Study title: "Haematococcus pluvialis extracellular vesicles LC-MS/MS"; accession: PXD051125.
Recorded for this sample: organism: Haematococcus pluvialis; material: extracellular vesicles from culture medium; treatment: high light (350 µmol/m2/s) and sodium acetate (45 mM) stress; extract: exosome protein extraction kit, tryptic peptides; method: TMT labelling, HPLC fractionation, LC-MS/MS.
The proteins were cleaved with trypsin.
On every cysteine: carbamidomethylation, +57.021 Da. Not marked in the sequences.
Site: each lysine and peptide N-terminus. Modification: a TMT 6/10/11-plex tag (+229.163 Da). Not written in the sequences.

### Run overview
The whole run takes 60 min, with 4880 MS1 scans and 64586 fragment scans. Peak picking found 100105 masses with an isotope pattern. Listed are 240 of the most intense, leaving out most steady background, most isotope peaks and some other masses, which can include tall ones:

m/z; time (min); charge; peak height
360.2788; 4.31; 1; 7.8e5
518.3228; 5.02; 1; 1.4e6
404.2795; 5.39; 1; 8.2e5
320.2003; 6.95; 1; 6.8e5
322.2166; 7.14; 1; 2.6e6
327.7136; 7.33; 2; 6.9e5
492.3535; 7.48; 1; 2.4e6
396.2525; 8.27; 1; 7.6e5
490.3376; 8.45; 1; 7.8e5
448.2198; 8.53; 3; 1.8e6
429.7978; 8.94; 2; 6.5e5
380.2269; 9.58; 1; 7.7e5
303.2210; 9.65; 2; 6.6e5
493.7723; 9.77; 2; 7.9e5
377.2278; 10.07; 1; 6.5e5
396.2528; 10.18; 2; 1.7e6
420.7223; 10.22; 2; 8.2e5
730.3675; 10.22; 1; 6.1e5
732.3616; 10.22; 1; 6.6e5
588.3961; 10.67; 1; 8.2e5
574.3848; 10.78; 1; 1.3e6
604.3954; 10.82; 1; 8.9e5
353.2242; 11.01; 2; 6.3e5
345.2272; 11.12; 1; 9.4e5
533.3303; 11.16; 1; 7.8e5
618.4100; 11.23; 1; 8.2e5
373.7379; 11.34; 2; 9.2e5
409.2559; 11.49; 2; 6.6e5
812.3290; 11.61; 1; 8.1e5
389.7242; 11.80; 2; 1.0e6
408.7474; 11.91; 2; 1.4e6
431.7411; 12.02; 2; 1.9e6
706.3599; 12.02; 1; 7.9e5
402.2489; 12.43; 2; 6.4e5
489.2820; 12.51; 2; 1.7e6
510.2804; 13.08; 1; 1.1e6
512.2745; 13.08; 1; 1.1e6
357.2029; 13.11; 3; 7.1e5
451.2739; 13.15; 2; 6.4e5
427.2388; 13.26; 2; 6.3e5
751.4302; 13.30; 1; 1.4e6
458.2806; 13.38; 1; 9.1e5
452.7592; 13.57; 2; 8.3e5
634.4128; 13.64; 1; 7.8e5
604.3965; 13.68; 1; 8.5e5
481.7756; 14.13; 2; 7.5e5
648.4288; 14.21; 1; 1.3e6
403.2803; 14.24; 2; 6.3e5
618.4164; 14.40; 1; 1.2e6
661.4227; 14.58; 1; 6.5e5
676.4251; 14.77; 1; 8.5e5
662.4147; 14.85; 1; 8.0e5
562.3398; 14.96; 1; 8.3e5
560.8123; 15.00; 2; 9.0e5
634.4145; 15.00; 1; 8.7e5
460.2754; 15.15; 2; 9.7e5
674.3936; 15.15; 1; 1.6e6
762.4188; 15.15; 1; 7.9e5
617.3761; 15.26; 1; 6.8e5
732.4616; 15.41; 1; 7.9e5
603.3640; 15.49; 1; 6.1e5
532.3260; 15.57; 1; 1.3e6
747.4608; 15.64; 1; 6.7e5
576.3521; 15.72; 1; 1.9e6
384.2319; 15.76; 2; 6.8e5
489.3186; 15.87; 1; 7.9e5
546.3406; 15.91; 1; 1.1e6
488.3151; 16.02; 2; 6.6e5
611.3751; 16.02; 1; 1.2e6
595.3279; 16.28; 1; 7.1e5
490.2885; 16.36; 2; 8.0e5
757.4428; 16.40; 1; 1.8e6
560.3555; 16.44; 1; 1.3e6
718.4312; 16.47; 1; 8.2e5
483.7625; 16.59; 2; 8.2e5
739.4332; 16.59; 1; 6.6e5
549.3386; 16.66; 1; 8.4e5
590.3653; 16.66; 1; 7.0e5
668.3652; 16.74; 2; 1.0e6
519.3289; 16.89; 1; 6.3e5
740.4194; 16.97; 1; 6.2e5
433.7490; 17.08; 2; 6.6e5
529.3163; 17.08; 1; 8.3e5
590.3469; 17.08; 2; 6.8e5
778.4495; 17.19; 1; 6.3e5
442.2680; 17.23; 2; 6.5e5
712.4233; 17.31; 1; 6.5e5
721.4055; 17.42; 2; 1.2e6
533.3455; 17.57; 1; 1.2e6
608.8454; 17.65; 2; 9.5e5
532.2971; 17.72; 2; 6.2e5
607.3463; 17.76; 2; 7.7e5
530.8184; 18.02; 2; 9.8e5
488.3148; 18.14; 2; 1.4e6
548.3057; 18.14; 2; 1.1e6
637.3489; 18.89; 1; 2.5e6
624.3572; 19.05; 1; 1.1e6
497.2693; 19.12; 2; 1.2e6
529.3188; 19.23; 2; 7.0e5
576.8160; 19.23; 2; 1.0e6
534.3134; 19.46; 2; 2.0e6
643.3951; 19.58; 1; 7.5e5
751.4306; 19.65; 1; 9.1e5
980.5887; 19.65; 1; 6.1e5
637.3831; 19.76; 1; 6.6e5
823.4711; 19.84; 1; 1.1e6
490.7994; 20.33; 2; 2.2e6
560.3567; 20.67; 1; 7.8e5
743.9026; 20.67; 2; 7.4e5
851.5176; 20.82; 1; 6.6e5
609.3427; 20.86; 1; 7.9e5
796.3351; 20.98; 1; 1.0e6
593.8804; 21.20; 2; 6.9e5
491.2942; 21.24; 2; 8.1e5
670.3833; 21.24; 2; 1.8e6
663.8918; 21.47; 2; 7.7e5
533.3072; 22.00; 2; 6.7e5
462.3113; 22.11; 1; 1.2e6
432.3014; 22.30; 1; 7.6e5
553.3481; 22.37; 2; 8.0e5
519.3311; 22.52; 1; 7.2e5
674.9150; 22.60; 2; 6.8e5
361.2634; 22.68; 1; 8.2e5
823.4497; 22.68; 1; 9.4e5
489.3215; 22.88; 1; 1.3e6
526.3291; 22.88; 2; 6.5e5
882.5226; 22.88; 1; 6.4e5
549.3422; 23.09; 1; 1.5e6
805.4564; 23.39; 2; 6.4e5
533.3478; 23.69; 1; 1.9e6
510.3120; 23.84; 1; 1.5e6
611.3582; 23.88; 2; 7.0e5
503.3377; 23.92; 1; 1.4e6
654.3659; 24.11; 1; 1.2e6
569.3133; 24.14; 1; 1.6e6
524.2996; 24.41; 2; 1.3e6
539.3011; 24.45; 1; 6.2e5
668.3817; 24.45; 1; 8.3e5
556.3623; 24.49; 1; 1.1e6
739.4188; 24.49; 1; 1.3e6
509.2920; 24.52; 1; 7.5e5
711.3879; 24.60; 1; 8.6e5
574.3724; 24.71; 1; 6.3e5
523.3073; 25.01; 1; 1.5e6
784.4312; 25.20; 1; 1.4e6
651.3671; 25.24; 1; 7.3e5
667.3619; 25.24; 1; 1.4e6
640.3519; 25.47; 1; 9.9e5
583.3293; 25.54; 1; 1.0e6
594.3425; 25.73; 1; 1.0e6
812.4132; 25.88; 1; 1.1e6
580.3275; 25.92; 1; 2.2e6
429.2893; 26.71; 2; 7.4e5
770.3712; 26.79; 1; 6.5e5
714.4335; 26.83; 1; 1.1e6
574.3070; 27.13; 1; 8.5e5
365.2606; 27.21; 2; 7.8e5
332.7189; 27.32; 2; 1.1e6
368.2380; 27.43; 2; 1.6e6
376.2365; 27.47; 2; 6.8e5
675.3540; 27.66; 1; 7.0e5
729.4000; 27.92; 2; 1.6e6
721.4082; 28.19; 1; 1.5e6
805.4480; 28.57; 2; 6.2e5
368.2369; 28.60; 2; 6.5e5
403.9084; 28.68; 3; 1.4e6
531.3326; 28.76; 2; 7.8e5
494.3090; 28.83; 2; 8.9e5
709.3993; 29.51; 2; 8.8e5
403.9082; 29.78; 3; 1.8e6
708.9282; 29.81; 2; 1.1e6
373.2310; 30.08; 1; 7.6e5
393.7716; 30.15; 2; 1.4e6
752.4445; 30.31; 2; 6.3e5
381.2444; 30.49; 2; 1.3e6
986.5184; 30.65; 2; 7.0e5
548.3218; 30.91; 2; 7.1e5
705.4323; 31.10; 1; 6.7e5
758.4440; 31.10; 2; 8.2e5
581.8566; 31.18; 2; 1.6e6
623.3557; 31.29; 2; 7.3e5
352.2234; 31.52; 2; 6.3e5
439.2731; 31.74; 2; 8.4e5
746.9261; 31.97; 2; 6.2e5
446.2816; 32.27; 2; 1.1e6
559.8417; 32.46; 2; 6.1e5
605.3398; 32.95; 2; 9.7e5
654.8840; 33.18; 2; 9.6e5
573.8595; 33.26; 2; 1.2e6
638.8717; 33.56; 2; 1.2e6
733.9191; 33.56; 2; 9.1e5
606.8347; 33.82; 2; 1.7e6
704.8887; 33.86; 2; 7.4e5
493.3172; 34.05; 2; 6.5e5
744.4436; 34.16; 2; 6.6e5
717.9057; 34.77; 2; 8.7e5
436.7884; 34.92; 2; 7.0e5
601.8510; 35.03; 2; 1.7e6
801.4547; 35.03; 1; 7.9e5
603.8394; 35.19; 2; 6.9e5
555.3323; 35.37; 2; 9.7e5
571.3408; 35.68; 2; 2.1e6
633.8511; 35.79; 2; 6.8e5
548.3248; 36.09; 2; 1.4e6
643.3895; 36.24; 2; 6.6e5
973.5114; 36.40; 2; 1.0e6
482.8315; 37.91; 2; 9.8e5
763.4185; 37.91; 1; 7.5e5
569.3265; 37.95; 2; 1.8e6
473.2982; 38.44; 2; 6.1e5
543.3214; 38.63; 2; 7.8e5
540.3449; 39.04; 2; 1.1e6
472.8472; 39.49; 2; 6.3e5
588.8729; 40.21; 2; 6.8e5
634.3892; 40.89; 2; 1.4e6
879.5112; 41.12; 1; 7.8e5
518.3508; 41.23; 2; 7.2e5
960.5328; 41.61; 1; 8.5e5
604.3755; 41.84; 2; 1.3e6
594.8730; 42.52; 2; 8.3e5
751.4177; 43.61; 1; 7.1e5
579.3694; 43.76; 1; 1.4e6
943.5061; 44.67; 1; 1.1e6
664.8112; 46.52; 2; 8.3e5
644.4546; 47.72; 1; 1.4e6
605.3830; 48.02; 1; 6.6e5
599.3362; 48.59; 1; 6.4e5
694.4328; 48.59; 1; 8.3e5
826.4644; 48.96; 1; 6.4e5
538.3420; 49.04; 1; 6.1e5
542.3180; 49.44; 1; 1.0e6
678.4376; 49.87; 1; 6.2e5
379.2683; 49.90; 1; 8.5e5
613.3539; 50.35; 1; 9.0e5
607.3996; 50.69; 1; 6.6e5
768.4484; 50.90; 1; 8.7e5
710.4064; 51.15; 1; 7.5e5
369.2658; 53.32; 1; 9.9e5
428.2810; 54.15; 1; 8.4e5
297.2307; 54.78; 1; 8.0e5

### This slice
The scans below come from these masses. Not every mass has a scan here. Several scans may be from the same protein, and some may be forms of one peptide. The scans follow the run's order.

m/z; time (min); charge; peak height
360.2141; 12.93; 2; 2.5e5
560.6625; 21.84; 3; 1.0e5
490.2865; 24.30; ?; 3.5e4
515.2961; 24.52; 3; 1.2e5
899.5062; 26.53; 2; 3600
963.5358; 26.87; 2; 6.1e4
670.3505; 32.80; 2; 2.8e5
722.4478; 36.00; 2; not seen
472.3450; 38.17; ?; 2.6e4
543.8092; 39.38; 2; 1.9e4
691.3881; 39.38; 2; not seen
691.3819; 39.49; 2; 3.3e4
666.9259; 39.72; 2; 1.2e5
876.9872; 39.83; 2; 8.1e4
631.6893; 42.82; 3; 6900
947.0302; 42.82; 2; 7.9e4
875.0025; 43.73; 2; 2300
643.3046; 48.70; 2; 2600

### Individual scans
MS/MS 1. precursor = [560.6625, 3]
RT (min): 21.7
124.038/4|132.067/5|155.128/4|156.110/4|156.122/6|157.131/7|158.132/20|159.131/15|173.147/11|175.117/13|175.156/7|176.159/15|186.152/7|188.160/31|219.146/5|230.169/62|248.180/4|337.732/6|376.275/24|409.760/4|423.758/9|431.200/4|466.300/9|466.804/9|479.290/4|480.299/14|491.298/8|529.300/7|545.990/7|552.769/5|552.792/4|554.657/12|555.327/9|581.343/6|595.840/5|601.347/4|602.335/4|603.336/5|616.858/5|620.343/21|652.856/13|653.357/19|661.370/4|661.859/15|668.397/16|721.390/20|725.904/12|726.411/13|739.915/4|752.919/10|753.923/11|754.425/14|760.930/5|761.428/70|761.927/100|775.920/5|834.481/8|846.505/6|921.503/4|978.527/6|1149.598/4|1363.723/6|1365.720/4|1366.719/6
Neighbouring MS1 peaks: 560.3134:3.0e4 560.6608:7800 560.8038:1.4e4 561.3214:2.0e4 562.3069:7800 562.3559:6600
Plausible peptides:
1) DKGSLTEDK (0.99)
Protein: Nucleolar protein 56 (HaLaN_01415, A0A699YIN9, Haematococcus lacustris)
Matched peaks: 376.28 y1; 491.30 y2; 620.34 y3; 721.39 y4; 834.48 y5; 921.50 y6; 978.53 y7; 668.40 y8++; 846.51 b4; 423.76 b4++; 480.30 b5++; 652.86 b8++; 602.34 y3-H2O; 554.66 prec-H2O+++; 230.17 whole tag; 653.36 b8++ isotope

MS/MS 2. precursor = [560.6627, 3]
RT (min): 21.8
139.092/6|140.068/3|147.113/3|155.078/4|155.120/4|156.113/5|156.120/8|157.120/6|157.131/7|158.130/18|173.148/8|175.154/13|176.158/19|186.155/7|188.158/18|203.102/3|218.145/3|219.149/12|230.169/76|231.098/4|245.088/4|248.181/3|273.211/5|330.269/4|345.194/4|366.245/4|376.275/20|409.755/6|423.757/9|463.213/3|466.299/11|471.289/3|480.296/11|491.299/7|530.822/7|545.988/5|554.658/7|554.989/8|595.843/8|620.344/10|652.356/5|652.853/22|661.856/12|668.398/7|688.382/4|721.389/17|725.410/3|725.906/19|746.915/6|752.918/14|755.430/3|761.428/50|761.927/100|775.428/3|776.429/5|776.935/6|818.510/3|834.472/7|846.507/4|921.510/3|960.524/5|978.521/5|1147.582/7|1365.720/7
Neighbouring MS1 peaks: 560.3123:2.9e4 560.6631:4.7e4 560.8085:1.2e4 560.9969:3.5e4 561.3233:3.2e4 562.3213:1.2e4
Same precursor as scan 1 and at about the same time. Recurring here: that scan's y1, y2, y3, y4, y5, y6, y7 and y8++.
Plausible peptides:
1) DKGSLTEDK (0.99)
Protein: Nucleolar protein 56 (HaLaN_01415, A0A699YIN9, Haematococcus lacustris)
Matched peaks: 376.28 y1; 491.30 y2; 620.34 y3; 721.39 y4; 834.47 y5; 921.51 y6; 978.52 y7; 668.40 y8++; 345.19 b1; 846.51 b4; 423.76 b4++; 480.30 b5++; 530.82 b6++; 652.85 b8++; 960.52 y7-H2O; 471.29 b5-H2O++; 818.51 a4; 554.66 prec-H2O+++; 554.99 prec-NH3+++; 230.17 whole tag

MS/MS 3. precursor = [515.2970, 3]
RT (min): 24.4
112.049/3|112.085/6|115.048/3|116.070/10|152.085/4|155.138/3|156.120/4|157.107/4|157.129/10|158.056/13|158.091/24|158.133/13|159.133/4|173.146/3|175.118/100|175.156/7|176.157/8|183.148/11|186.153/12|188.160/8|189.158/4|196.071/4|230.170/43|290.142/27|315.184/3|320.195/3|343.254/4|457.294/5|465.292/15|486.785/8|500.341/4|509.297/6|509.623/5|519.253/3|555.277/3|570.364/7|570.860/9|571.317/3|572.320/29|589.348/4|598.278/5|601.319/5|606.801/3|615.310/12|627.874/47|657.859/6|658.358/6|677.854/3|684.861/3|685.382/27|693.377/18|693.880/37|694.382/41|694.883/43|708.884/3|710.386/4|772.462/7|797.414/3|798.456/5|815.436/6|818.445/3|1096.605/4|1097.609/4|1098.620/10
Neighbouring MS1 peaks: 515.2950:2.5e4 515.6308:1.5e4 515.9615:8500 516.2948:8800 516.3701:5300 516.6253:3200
Plausible peptides:
1) LNDKPLDDR (0.99)
Protein: Uncharacterized protein (HaLaN_15445, A0A699ZB27, Haematococcus lacustris)
Matched peaks: 175.12 y1; 290.14 y2; 615.31 y5; 486.79 y6++; 601.32 y8++; 343.25 b1; 457.29 b2; 572.32 b3; 465.29 b4++; 570.36 b6++; 627.87 b7++; 685.38 b8++; 157.11 y1-H2O; 158.09 y1-NH3; 598.28 y5-NH3; 509.30 prec-H2O+++; 509.62 prec-NH3+++; 112.09 immonium R-NH3; 230.17 whole tag; 570.86 b6++ isotope

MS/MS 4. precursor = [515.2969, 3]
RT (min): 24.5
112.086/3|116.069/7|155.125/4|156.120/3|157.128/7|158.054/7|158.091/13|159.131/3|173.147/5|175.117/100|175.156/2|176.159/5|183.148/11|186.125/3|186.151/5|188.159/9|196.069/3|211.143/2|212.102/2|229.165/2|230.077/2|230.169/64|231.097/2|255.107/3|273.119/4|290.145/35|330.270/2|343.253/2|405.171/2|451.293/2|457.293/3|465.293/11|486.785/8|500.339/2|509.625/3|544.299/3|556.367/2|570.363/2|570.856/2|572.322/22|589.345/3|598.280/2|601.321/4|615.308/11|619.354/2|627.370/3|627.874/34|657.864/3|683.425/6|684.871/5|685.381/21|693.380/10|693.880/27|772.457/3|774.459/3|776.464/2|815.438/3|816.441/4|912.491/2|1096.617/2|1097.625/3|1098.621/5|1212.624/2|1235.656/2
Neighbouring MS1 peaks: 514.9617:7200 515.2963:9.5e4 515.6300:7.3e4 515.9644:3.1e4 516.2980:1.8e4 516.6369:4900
Same precursor as scan 3 and at about the same time. The peaks in common include scan 3's b6++, b7++, b8++, y1, y2, y5, y6++ and y8++.
Plausible peptides:
1) LNDKPLDDR (0.99)
Protein: Uncharacterized protein (HaLaN_15445, A0A699ZB27, Haematococcus lacustris)
Matched peaks: 175.12 y1; 290.15 y2; 405.17 y3; 615.31 y5; 486.79 y6++; 544.30 y7++; 601.32 y8++; 343.25 b1; 457.29 b2; 572.32 b3; 465.29 b4++; 570.36 b6++; 627.87 b7++; 685.38 b8++; 158.09 y1-NH3; 273.12 y2-NH3; 598.28 y5-NH3; 509.63 prec-NH3+++; 183.15 internal PL-CO; 211.14 internal PL; 230.08 internal ND; 683.43 internal DKPL; 112.09 immonium R-NH3; 230.17 whole tag

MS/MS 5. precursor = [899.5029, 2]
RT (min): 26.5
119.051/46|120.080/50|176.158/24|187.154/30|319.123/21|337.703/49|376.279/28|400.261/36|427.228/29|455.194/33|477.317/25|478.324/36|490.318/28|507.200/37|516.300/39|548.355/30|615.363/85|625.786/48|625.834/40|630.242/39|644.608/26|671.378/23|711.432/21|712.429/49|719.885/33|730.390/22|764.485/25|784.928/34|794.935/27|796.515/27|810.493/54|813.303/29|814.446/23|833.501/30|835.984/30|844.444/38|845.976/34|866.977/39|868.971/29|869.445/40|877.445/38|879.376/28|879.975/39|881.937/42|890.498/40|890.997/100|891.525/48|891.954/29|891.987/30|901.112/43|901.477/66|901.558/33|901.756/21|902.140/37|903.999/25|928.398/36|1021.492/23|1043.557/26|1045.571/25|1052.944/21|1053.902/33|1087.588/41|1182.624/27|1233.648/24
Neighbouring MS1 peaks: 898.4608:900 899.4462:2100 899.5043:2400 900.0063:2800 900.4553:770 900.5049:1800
Plausible peptides:
1) AVTNSANTVYATK (0.98)
Protein: Molecular chaperone DnaK (HaLaN_18191, A0A699ZMY4, Haematococcus lacustris)
Matched peaks: 376.28 y1; 477.32 y2; 548.36 y3; 711.43 y4; 810.49 y5; 615.36 b4; 1087.59 b9; 1233.65 b10-NH3; 890.50 prec-H2O++; 891.00 prec-NH3++

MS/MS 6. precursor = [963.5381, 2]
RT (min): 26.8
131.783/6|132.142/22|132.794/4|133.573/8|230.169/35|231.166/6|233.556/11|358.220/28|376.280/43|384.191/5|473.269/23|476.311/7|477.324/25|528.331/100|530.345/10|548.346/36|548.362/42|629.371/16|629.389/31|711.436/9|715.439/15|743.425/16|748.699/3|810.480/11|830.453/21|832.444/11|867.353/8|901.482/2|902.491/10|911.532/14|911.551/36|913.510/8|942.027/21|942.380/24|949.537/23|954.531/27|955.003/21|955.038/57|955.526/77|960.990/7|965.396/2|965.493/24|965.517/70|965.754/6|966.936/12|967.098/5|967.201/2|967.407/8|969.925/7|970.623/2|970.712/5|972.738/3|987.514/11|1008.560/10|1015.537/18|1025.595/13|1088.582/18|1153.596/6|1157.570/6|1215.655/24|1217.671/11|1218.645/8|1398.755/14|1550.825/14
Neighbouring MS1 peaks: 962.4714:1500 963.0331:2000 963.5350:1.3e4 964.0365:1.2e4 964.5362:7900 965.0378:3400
Against scan 5, the neutral mass is about 128.07 Da heavier. Shared peaks include that scan's y1, y2, y3, y4 and y5. Shifted by that mass: scan 5's b4 to 743.43 (b5 here), b9 to 1215.66 (b10 here).
Plausible peptides:
1) QAVTNSANTVYATK (0.99)
Protein: Molecular chaperone DnaK (HaLaN_18191, A0A699ZMY4, Haematococcus lacustris)
Matched peaks: 376.28 y1; 477.32 y2; 548.36 y3; 711.44 y4; 810.48 y5; 911.53 y6; 1025.60 y7; 1398.76 y11; 528.33 b3; 629.39 b4; 743.43 b5; 830.45 b6; 901.48 b7; 1015.54 b8; 1215.66 b10; 1550.83 b13; 530.35 y3-H2O; 1008.56 y7-NH3; 954.53 prec-H2O++; 955.04 prec-NH3++; 230.17 whole tag

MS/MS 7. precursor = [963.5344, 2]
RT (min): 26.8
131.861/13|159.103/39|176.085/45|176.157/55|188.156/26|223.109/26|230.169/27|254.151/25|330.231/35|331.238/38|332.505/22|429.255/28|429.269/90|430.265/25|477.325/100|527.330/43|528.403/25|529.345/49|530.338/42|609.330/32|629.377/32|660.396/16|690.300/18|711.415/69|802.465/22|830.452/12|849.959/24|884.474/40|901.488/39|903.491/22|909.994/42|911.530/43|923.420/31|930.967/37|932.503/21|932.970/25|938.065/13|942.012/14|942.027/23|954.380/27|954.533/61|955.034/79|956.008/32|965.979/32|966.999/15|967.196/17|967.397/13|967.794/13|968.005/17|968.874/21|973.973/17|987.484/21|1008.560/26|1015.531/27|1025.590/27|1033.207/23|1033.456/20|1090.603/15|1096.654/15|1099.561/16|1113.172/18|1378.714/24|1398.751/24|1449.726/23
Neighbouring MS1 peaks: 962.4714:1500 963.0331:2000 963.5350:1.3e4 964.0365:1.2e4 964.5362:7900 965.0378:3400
The same precursor as scan 6 and at about the same time. Recurring here: scan 6's b4, b6, b7, b8, y2, y6, y7 and y11.
Plausible peptides:
1) QAVTNSANTVYATK (0.99)
Protein: Molecular chaperone DnaK (HaLaN_18191, A0A699ZMY4, Haematococcus lacustris)
Matched peaks: 477.33 y2; 711.42 y4; 911.53 y6; 1025.59 y7; 1398.75 y11; 429.27 b2; 629.38 b4; 830.45 b6; 901.49 b7; 1015.53 b8; 1378.71 b11; 1449.73 b12; 530.34 y3-H2O; 1008.56 y7-NH3; 884.47 b7-NH3; 1099.56 b9-NH3; 330.23 a1; 954.53 prec-H2O++; 955.03 prec-NH3++; 230.17 whole tag

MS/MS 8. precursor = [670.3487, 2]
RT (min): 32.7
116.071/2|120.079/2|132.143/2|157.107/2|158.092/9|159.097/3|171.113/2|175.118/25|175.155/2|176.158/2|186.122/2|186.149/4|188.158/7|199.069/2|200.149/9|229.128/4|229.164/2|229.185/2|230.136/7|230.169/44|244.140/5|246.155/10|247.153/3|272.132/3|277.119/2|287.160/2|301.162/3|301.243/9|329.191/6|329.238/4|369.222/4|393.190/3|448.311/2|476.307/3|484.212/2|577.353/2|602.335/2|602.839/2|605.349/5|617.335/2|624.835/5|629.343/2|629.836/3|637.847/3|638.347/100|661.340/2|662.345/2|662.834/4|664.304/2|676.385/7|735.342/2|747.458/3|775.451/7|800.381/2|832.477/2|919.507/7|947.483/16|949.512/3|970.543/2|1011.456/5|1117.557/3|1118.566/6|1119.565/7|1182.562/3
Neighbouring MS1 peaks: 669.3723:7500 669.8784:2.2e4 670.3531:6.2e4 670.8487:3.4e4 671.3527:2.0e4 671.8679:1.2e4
Plausible peptides:
1) VFEAVGDM[+15.9949]AR (0.99)
Protein: Nucleolar protein 56 (HaLaN_01415, A0A699YIN9, Haematococcus lacustris)
Matched peaks: 175.12 y1; 246.16 y2; 393.19 y3; 664.30 y6; 735.34 y7; 1011.46 y9; 329.24 b1; 476.31 b2; 605.35 b3; 676.39 b4; 775.45 b5; 832.48 b6; 157.11 y1-H2O; 158.09 y1-NH3; 229.13 y2-NH3; 329.19 y3-CH4SO; 301.24 a1; 448.31 a2; 577.35 a3; 747.46 a5; 638.35 prec-CH4SO++; 661.34 prec-H2O++; 120.08 immonium F; 230.17 whole tag

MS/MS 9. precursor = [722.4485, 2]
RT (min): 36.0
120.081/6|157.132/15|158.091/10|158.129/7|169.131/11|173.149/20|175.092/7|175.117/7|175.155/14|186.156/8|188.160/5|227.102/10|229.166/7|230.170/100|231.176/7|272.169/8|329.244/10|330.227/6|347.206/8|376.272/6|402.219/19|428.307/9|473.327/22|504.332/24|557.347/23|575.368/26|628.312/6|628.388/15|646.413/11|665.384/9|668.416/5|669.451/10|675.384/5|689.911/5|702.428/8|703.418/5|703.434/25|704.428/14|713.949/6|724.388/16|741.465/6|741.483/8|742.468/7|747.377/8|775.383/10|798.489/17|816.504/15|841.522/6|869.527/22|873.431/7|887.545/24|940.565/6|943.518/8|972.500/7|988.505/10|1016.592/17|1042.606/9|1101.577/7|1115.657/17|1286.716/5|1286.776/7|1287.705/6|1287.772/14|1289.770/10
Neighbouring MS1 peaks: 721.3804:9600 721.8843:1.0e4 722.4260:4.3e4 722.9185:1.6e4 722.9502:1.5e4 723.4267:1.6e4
Plausible peptides:
1) VVEALGAAGAK (0.99)
Protein: RAP domain-containing protein (HaLaN_12463, A0A699ZB59, Haematococcus lacustris)
Matched peaks: 376.27 y1; 504.33 y3; 575.37 y4; 646.41 y5; 703.43 y6; 816.50 y7; 887.55 y8; 1016.59 y9; 1115.66 y10; 329.24 b1; 428.31 b2; 557.35 b3; 628.39 b4; 741.47 b5; 798.49 b6; 869.53 b7; 940.57 b8; 713.95 prec-NH3++; 230.17 whole tag

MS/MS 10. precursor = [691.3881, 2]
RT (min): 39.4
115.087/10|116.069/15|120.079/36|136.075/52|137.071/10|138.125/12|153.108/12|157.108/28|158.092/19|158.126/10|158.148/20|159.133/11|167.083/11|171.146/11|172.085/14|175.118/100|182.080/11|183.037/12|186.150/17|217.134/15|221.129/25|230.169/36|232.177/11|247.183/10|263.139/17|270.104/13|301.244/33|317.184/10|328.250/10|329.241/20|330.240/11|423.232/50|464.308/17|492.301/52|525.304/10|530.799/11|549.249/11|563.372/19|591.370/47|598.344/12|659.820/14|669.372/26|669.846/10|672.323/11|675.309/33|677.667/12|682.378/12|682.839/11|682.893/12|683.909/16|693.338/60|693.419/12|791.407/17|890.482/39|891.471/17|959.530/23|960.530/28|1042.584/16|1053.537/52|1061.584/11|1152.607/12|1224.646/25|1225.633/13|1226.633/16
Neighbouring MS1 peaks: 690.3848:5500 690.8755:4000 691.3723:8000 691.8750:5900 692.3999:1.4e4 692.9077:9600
Plausible peptides:
1) VYVVPGDTFR (0.98)
Protein: Chloroplast SRP receptor (HaLaN_10351, A0A699YXE0, Haematococcus lacustris)
Matched peaks: 175.12 y1; 423.23 y3; 791.41 y7; 890.48 y8; 1053.54 y9; 329.24 b1; 492.30 b2; 591.37 b3; 959.53 b7; 157.11 y1-H2O; 158.09 y1-NH3; 675.31 y6-NH3; 1042.58 b8-H2O; 301.24 a1; 464.31 a2; 563.37 a3; 682.38 prec-H2O++; 263.14 internal YV; 120.08 immonium F; 136.08 immonium Y; 230.17 whole tag; 960.53 b7 isotope

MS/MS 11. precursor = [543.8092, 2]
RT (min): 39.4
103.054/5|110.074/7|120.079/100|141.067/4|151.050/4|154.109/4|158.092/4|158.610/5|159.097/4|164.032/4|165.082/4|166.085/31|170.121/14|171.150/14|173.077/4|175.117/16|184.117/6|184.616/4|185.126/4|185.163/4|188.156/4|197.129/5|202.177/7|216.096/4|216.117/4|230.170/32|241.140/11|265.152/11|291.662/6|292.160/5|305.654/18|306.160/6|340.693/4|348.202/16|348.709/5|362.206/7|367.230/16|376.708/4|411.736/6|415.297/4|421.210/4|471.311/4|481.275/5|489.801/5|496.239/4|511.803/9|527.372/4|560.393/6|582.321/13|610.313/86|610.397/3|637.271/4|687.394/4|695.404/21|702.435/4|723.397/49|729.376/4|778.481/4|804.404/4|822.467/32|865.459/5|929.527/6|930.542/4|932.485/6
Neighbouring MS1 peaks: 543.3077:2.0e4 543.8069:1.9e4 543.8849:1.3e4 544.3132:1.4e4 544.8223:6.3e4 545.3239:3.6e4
Plausible peptides:
1) HNEIVVF (0.95)
Protein: Heme-binding protein 2 (HaLaN_28595, A0A6A0ADE1, Haematococcus lacustris)
Matched peaks: 166.09 y1; 265.15 y2; 367.23 b1; 481.28 b2; 610.31 b3; 723.40 b4; 362.21 b4++; 822.47 b5; 411.74 b5++; 582.32 a3; 695.40 a4; 110.07 immonium H; 120.08 immonium F; 230.17 whole tag

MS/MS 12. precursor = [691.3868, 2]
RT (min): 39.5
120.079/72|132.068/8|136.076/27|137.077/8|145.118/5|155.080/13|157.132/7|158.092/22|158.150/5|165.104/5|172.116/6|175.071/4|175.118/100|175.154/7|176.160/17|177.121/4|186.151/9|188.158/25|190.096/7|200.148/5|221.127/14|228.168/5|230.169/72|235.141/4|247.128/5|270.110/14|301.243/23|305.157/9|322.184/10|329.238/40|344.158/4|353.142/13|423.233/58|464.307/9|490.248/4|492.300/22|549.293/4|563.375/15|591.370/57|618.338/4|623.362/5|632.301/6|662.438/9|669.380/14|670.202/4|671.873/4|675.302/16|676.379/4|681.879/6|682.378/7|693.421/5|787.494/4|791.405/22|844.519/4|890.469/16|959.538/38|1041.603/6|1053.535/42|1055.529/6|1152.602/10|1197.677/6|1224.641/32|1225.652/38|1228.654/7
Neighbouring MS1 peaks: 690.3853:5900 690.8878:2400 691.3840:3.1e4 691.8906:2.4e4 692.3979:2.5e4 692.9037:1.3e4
Same precursor as scan 10 and at about the same time. The peaks in common include that scan's b2, b3, b7, y1, y3, y7, y8 and y9.
Plausible peptides:
1) VYVVPGDTFR (0.99)
Protein: Chloroplast SRP receptor (HaLaN_10351, A0A699YXE0, Haematococcus lacustris)
Matched peaks: 175.12 y1; 322.18 y2; 423.23 y3; 791.41 y7; 890.47 y8; 1053.54 y9; 329.24 b1; 492.30 b2; 591.37 b3; 787.49 b5; 844.52 b6; 959.54 b7; 158.09 y1-NH3; 305.16 y2-NH3; 675.30 y6-NH3; 301.24 a1; 464.31 a2; 563.38 a3; 682.38 prec-H2O++; 155.08 internal PG; 270.11 internal PGD; 120.08 immonium F; 136.08 immonium Y; 230.17 whole tag

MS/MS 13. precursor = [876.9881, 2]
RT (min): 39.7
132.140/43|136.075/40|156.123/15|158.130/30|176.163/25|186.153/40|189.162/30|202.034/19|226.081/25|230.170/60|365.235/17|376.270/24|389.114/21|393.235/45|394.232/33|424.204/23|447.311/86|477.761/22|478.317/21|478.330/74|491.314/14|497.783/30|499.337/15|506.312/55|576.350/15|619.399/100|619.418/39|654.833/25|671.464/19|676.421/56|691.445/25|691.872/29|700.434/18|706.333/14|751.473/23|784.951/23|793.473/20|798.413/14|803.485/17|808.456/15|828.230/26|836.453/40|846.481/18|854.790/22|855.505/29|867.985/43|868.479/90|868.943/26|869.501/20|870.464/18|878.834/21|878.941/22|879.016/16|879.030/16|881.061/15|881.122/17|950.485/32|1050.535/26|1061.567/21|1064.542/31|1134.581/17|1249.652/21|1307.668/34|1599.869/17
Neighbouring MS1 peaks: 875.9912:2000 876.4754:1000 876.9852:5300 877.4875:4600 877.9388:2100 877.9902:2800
Plausible peptides:
1) YILGCNNLEAK (0.99)
Protein: Heme-binding protein 2 (HaLaN_28595, A0A6A0ADE1, Haematococcus lacustris)
Matched peaks: 376.27 y1; 447.31 y2; 576.35 y3; 803.49 y5; 1134.58 y8; 393.24 b1; 506.31 b2; 619.40 b3; 676.42 b4; 836.45 b5; 950.49 b6; 1064.54 b7; 365.24 a1; 478.32 a2; 808.46 a5; 867.99 prec-H2O++; 868.48 prec-NH3++; 136.08 immonium Y; 230.17 whole tag

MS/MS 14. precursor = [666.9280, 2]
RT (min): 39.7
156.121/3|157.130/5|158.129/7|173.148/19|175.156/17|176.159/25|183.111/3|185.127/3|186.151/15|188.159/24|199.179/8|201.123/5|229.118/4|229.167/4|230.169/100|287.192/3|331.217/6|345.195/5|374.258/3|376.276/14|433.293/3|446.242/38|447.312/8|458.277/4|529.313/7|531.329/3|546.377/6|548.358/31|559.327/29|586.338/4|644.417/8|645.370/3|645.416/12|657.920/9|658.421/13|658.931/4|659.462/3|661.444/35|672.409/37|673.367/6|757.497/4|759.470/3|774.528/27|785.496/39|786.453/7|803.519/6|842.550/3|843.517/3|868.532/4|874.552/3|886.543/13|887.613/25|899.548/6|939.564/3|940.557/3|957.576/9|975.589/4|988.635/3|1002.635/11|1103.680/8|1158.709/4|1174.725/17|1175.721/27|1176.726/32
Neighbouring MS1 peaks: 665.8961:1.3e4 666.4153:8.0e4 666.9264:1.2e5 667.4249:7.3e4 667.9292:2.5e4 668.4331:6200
Plausible peptides:
1) TDLLITAK (0.99)
Protein: Uncharacterized protein (HaLaN_15445, A0A699ZB27, Haematococcus lacustris)
Matched peaks: 376.28 y1; 447.31 y2; 548.36 y3; 661.44 y4; 774.53 y5; 887.61 y6; 1002.64 y7; 331.22 b1; 446.24 b2; 559.33 b3; 672.41 b4; 785.50 b5; 886.54 b6; 957.58 b7; 644.42 y4-NH3; 757.50 y5-NH3; 868.53 b6-H2O; 939.56 b7-H2O; 531.33 a3; 657.92 prec-H2O++; 658.42 prec-NH3++; 201.12 internal DL-CO; 229.12 internal DL; 230.17 whole tag

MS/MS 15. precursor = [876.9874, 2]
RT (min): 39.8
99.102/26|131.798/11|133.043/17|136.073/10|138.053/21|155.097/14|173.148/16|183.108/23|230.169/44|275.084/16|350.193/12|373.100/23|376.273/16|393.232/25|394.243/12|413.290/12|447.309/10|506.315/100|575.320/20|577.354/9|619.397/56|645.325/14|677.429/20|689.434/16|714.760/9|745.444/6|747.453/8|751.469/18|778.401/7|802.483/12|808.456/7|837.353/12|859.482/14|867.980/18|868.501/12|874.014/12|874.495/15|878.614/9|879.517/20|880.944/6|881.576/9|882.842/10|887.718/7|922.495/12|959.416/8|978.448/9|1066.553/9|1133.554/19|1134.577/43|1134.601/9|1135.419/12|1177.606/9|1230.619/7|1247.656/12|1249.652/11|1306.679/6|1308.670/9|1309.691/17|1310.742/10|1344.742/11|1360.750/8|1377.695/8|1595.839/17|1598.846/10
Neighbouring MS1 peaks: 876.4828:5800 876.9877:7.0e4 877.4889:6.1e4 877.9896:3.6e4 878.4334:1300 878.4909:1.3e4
Same precursor as scan 13 and at about the same time. The peaks in common include scan 13's b1, b2, b3, y1, y2 and y8.
Plausible peptides:
1) YILGCNNLEAK (0.99)
Protein: Heme-binding protein 2 (HaLaN_28595, A0A6A0ADE1, Haematococcus lacustris)
Matched peaks: 376.27 y1; 447.31 y2; 689.43 y4; 1134.58 y8; 1247.66 y9; 1360.75 y10; 393.23 b1; 506.32 b2; 619.40 b3; 1177.61 b8; 1377.70 b10; 1230.62 y9-NH3; 867.98 prec-H2O++; 133.04 immonium C(cam); 136.07 immonium Y; 230.17 whole tag

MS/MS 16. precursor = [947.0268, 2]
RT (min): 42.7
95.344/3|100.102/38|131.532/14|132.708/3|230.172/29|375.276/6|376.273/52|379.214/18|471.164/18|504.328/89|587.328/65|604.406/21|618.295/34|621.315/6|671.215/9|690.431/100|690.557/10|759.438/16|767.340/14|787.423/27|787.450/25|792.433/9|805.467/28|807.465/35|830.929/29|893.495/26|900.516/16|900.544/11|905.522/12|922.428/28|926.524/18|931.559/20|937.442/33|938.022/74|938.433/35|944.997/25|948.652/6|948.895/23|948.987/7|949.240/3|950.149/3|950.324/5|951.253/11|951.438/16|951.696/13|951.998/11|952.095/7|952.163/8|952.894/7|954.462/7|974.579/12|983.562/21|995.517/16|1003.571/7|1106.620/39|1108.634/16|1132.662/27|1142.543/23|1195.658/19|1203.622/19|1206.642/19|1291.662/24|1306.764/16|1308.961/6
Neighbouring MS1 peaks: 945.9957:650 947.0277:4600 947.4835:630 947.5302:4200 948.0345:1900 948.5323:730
Plausible peptides:
1) ELDSIITSDSVGAK (0.99)
Protein: RAP domain-containing protein (HaLaN_12463, A0A699ZB59, Haematococcus lacustris)
Matched peaks: 376.27 y1; 504.33 y3; 690.43 y5; 805.47 y6; 1106.62 y9; 1306.76 y11; 587.33 b3; 787.45 b5; 900.52 b6; 1203.62 b9; 983.56 b7-H2O; 759.44 a5; 938.02 prec-H2O++

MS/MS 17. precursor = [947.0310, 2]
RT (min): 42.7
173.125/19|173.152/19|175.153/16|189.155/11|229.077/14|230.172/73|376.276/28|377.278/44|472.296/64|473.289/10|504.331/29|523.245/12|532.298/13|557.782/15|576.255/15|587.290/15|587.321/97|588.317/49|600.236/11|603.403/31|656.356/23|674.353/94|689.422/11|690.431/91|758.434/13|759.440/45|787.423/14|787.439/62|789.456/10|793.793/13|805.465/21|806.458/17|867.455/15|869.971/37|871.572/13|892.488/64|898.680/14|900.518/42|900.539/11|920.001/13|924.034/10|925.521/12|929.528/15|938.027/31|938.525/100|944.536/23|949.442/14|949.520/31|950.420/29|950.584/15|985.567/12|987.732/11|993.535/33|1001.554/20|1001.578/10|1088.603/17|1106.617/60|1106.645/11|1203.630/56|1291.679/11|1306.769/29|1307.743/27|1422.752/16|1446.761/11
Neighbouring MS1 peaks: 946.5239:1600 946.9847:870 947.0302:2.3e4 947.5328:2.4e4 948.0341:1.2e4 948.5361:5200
The same precursor as scan 16 and at about the same time. Recurring here: that scan's b5, b6, b9, y1, y3, y5, y6 and y9.
Plausible peptides:
1) ELDSIITSDSVGAK (0.99)
Protein: RAP domain-containing protein (HaLaN_12463, A0A699ZB59, Haematococcus lacustris)
Matched peaks: 376.28 y1; 504.33 y3; 603.40 y4; 690.43 y5; 805.47 y6; 892.49 y7; 993.54 y8; 1106.62 y9; 472.30 b2; 587.32 b3; 674.35 b4; 787.44 b5; 900.52 b6; 1001.58 b7; 1088.60 b8; 1203.63 b9; 1446.76 b12; 656.36 b4-H2O; 759.44 a5; 938.03 prec-H2O++; 938.53 prec-NH3++; 230.17 whole tag

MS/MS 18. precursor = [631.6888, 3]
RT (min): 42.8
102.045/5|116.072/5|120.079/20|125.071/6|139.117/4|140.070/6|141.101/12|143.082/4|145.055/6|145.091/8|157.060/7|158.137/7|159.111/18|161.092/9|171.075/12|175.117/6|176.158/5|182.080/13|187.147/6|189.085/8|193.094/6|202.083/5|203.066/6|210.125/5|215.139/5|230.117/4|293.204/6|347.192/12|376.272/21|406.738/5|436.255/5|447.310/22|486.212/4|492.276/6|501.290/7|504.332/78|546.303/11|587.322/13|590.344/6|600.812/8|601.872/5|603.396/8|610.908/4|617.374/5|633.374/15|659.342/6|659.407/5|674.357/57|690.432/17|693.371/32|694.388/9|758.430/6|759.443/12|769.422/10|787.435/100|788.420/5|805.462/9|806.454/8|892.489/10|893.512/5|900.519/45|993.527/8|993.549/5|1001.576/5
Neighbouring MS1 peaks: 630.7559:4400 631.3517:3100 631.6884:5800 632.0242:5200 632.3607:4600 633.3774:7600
The same neutral mass as scan 17, at another charge and at about the same time. Recurring here: that scan's b7, y1, y3, y4, y5, y6, y7 and y8.
Plausible peptides:
1) ELDSIITSDSVGAK (0.99)
Protein: RAP domain-containing protein (HaLaN_12463, A0A699ZB59, Haematococcus lacustris)
Matched peaks: 376.27 y1; 447.31 y2; 504.33 y3; 603.40 y4; 690.43 y5; 805.46 y6; 892.49 y7; 993.55 y8; 587.32 b3; 674.36 b4; 787.44 b5; 900.52 b6; 1001.58 b7; 788.42 y6-NH3; 769.42 b5-H2O; 759.44 a5; 161.09 internal TS-CO; 171.08 internal TS-H2O; 189.09 internal TS; 203.07 internal DS; 215.14 internal IT

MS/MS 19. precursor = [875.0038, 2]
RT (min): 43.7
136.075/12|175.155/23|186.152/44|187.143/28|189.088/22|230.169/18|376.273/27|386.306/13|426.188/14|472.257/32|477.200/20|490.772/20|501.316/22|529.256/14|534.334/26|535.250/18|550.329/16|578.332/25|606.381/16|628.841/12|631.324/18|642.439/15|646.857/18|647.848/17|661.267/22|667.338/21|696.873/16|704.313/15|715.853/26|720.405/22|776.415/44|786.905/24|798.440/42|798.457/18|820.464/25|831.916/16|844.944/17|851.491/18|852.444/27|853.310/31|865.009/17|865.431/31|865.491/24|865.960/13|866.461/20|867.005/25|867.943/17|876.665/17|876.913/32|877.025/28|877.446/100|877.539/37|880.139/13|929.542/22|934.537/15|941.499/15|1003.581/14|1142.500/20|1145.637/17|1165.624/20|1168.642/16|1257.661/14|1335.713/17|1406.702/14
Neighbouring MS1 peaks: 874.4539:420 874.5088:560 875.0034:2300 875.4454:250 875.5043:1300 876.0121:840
Plausible peptides:
1) AISESVLTDDLK (0.35)
2) other (0.65)
Protein: Nucleolar protein 56 (HaLaN_01415, A0A699YIN9, Haematococcus lacustris), if the peptide is right
Matched peaks: 376.27 y1; 820.46 y5; 1335.71 y10; 501.32 b3; 929.54 b7; 1145.64 b9; 798.46 b6-H2O; 230.17 whole tag

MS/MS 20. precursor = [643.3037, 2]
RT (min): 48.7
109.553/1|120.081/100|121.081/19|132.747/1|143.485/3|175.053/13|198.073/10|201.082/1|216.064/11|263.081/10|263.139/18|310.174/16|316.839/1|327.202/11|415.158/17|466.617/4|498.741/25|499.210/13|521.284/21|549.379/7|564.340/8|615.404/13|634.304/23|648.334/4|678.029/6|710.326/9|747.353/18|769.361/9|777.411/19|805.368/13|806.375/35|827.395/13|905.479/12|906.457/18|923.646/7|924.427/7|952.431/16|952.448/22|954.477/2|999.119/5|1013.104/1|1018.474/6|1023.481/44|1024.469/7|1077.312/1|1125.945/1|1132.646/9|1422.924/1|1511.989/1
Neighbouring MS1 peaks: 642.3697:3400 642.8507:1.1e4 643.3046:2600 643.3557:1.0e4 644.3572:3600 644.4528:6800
Plausible peptides: none found

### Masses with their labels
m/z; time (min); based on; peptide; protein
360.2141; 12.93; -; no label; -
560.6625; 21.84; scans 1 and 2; DKGSLTEDK; Nucleolar protein 56 (A0A699YIN9)
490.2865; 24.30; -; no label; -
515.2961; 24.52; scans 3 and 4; LNDKPLDDR; Uncharacterized protein (A0A699ZB27)
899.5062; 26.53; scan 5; AVTNSANTVYATK; Molecular chaperone DnaK (A0A699ZMY4)
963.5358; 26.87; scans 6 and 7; QAVTNSANTVYATK; Molecular chaperone DnaK (A0A699ZMY4)
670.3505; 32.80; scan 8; VFEAVGDM[+15.9949]AR; Nucleolar protein 56 (A0A699YIN9)
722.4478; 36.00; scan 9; VVEALGAAGAK; RAP domain-containing protein (A0A699ZB59)
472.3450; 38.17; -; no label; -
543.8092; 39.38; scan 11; HNEIVVF; Heme-binding protein 2 (A0A6A0ADE1)
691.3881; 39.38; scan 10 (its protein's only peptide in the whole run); VYVVPGDTFR; Chloroplast SRP receptor (A0A699YXE0) (rests on one peptide)
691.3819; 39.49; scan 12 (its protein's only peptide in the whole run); VYVVPGDTFR; Chloroplast SRP receptor (A0A699YXE0) (rests on one peptide)
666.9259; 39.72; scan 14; TDLLITAK; Uncharacterized protein (A0A699ZB27)
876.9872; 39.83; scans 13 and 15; YILGCNNLEAK; Heme-binding protein 2 (A0A6A0ADE1)
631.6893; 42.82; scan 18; ELDSIITSDSVGAK; RAP domain-containing protein (A0A699ZB59)
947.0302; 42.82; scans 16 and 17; ELDSIITSDSVGAK; RAP domain-containing protein (A0A699ZB59)
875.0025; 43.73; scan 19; AISESVLTDDLK (only a guess); Nucleolar protein 56 (A0A699YIN9), if the peptide is right
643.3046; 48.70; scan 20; no label; -

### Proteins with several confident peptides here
- Scans 1, 2 and 8: 2 peptides of Nucleolar protein 56 (HaLaN_01415, A0A699YIN9, Haematococcus lacustris). These scans cover residues 32-41 and 223-231 of its 498 residues. Scan 19 may belong here too.
- Scans 3, 4 and 14: 2 peptides of Uncharacterized protein (HaLaN_15445, A0A699ZB27, Haematococcus lacustris). These scans cover residues 43-51 and 93-100 of its 187 residues.
- Scans 5, 6 and 7: 2 peptides of Molecular chaperone DnaK (HaLaN_18191, A0A699ZMY4, Haematococcus lacustris). These scans cover residues 36-49 of its 106 residues.
- Scans 9, 16, 17 and 18: 2 peptides of RAP domain-containing protein (HaLaN_12463, A0A699ZB59, Haematococcus lacustris). These scans cover residues 19-32 and 112-122 of its 448 residues.
- Scans 11, 13 and 15: 2 peptides of Heme-binding protein 2 (HaLaN_28595, A0A6A0ADE1, Haematococcus lacustris). These scans cover residues 100-110 and 225-231 of its 262 residues.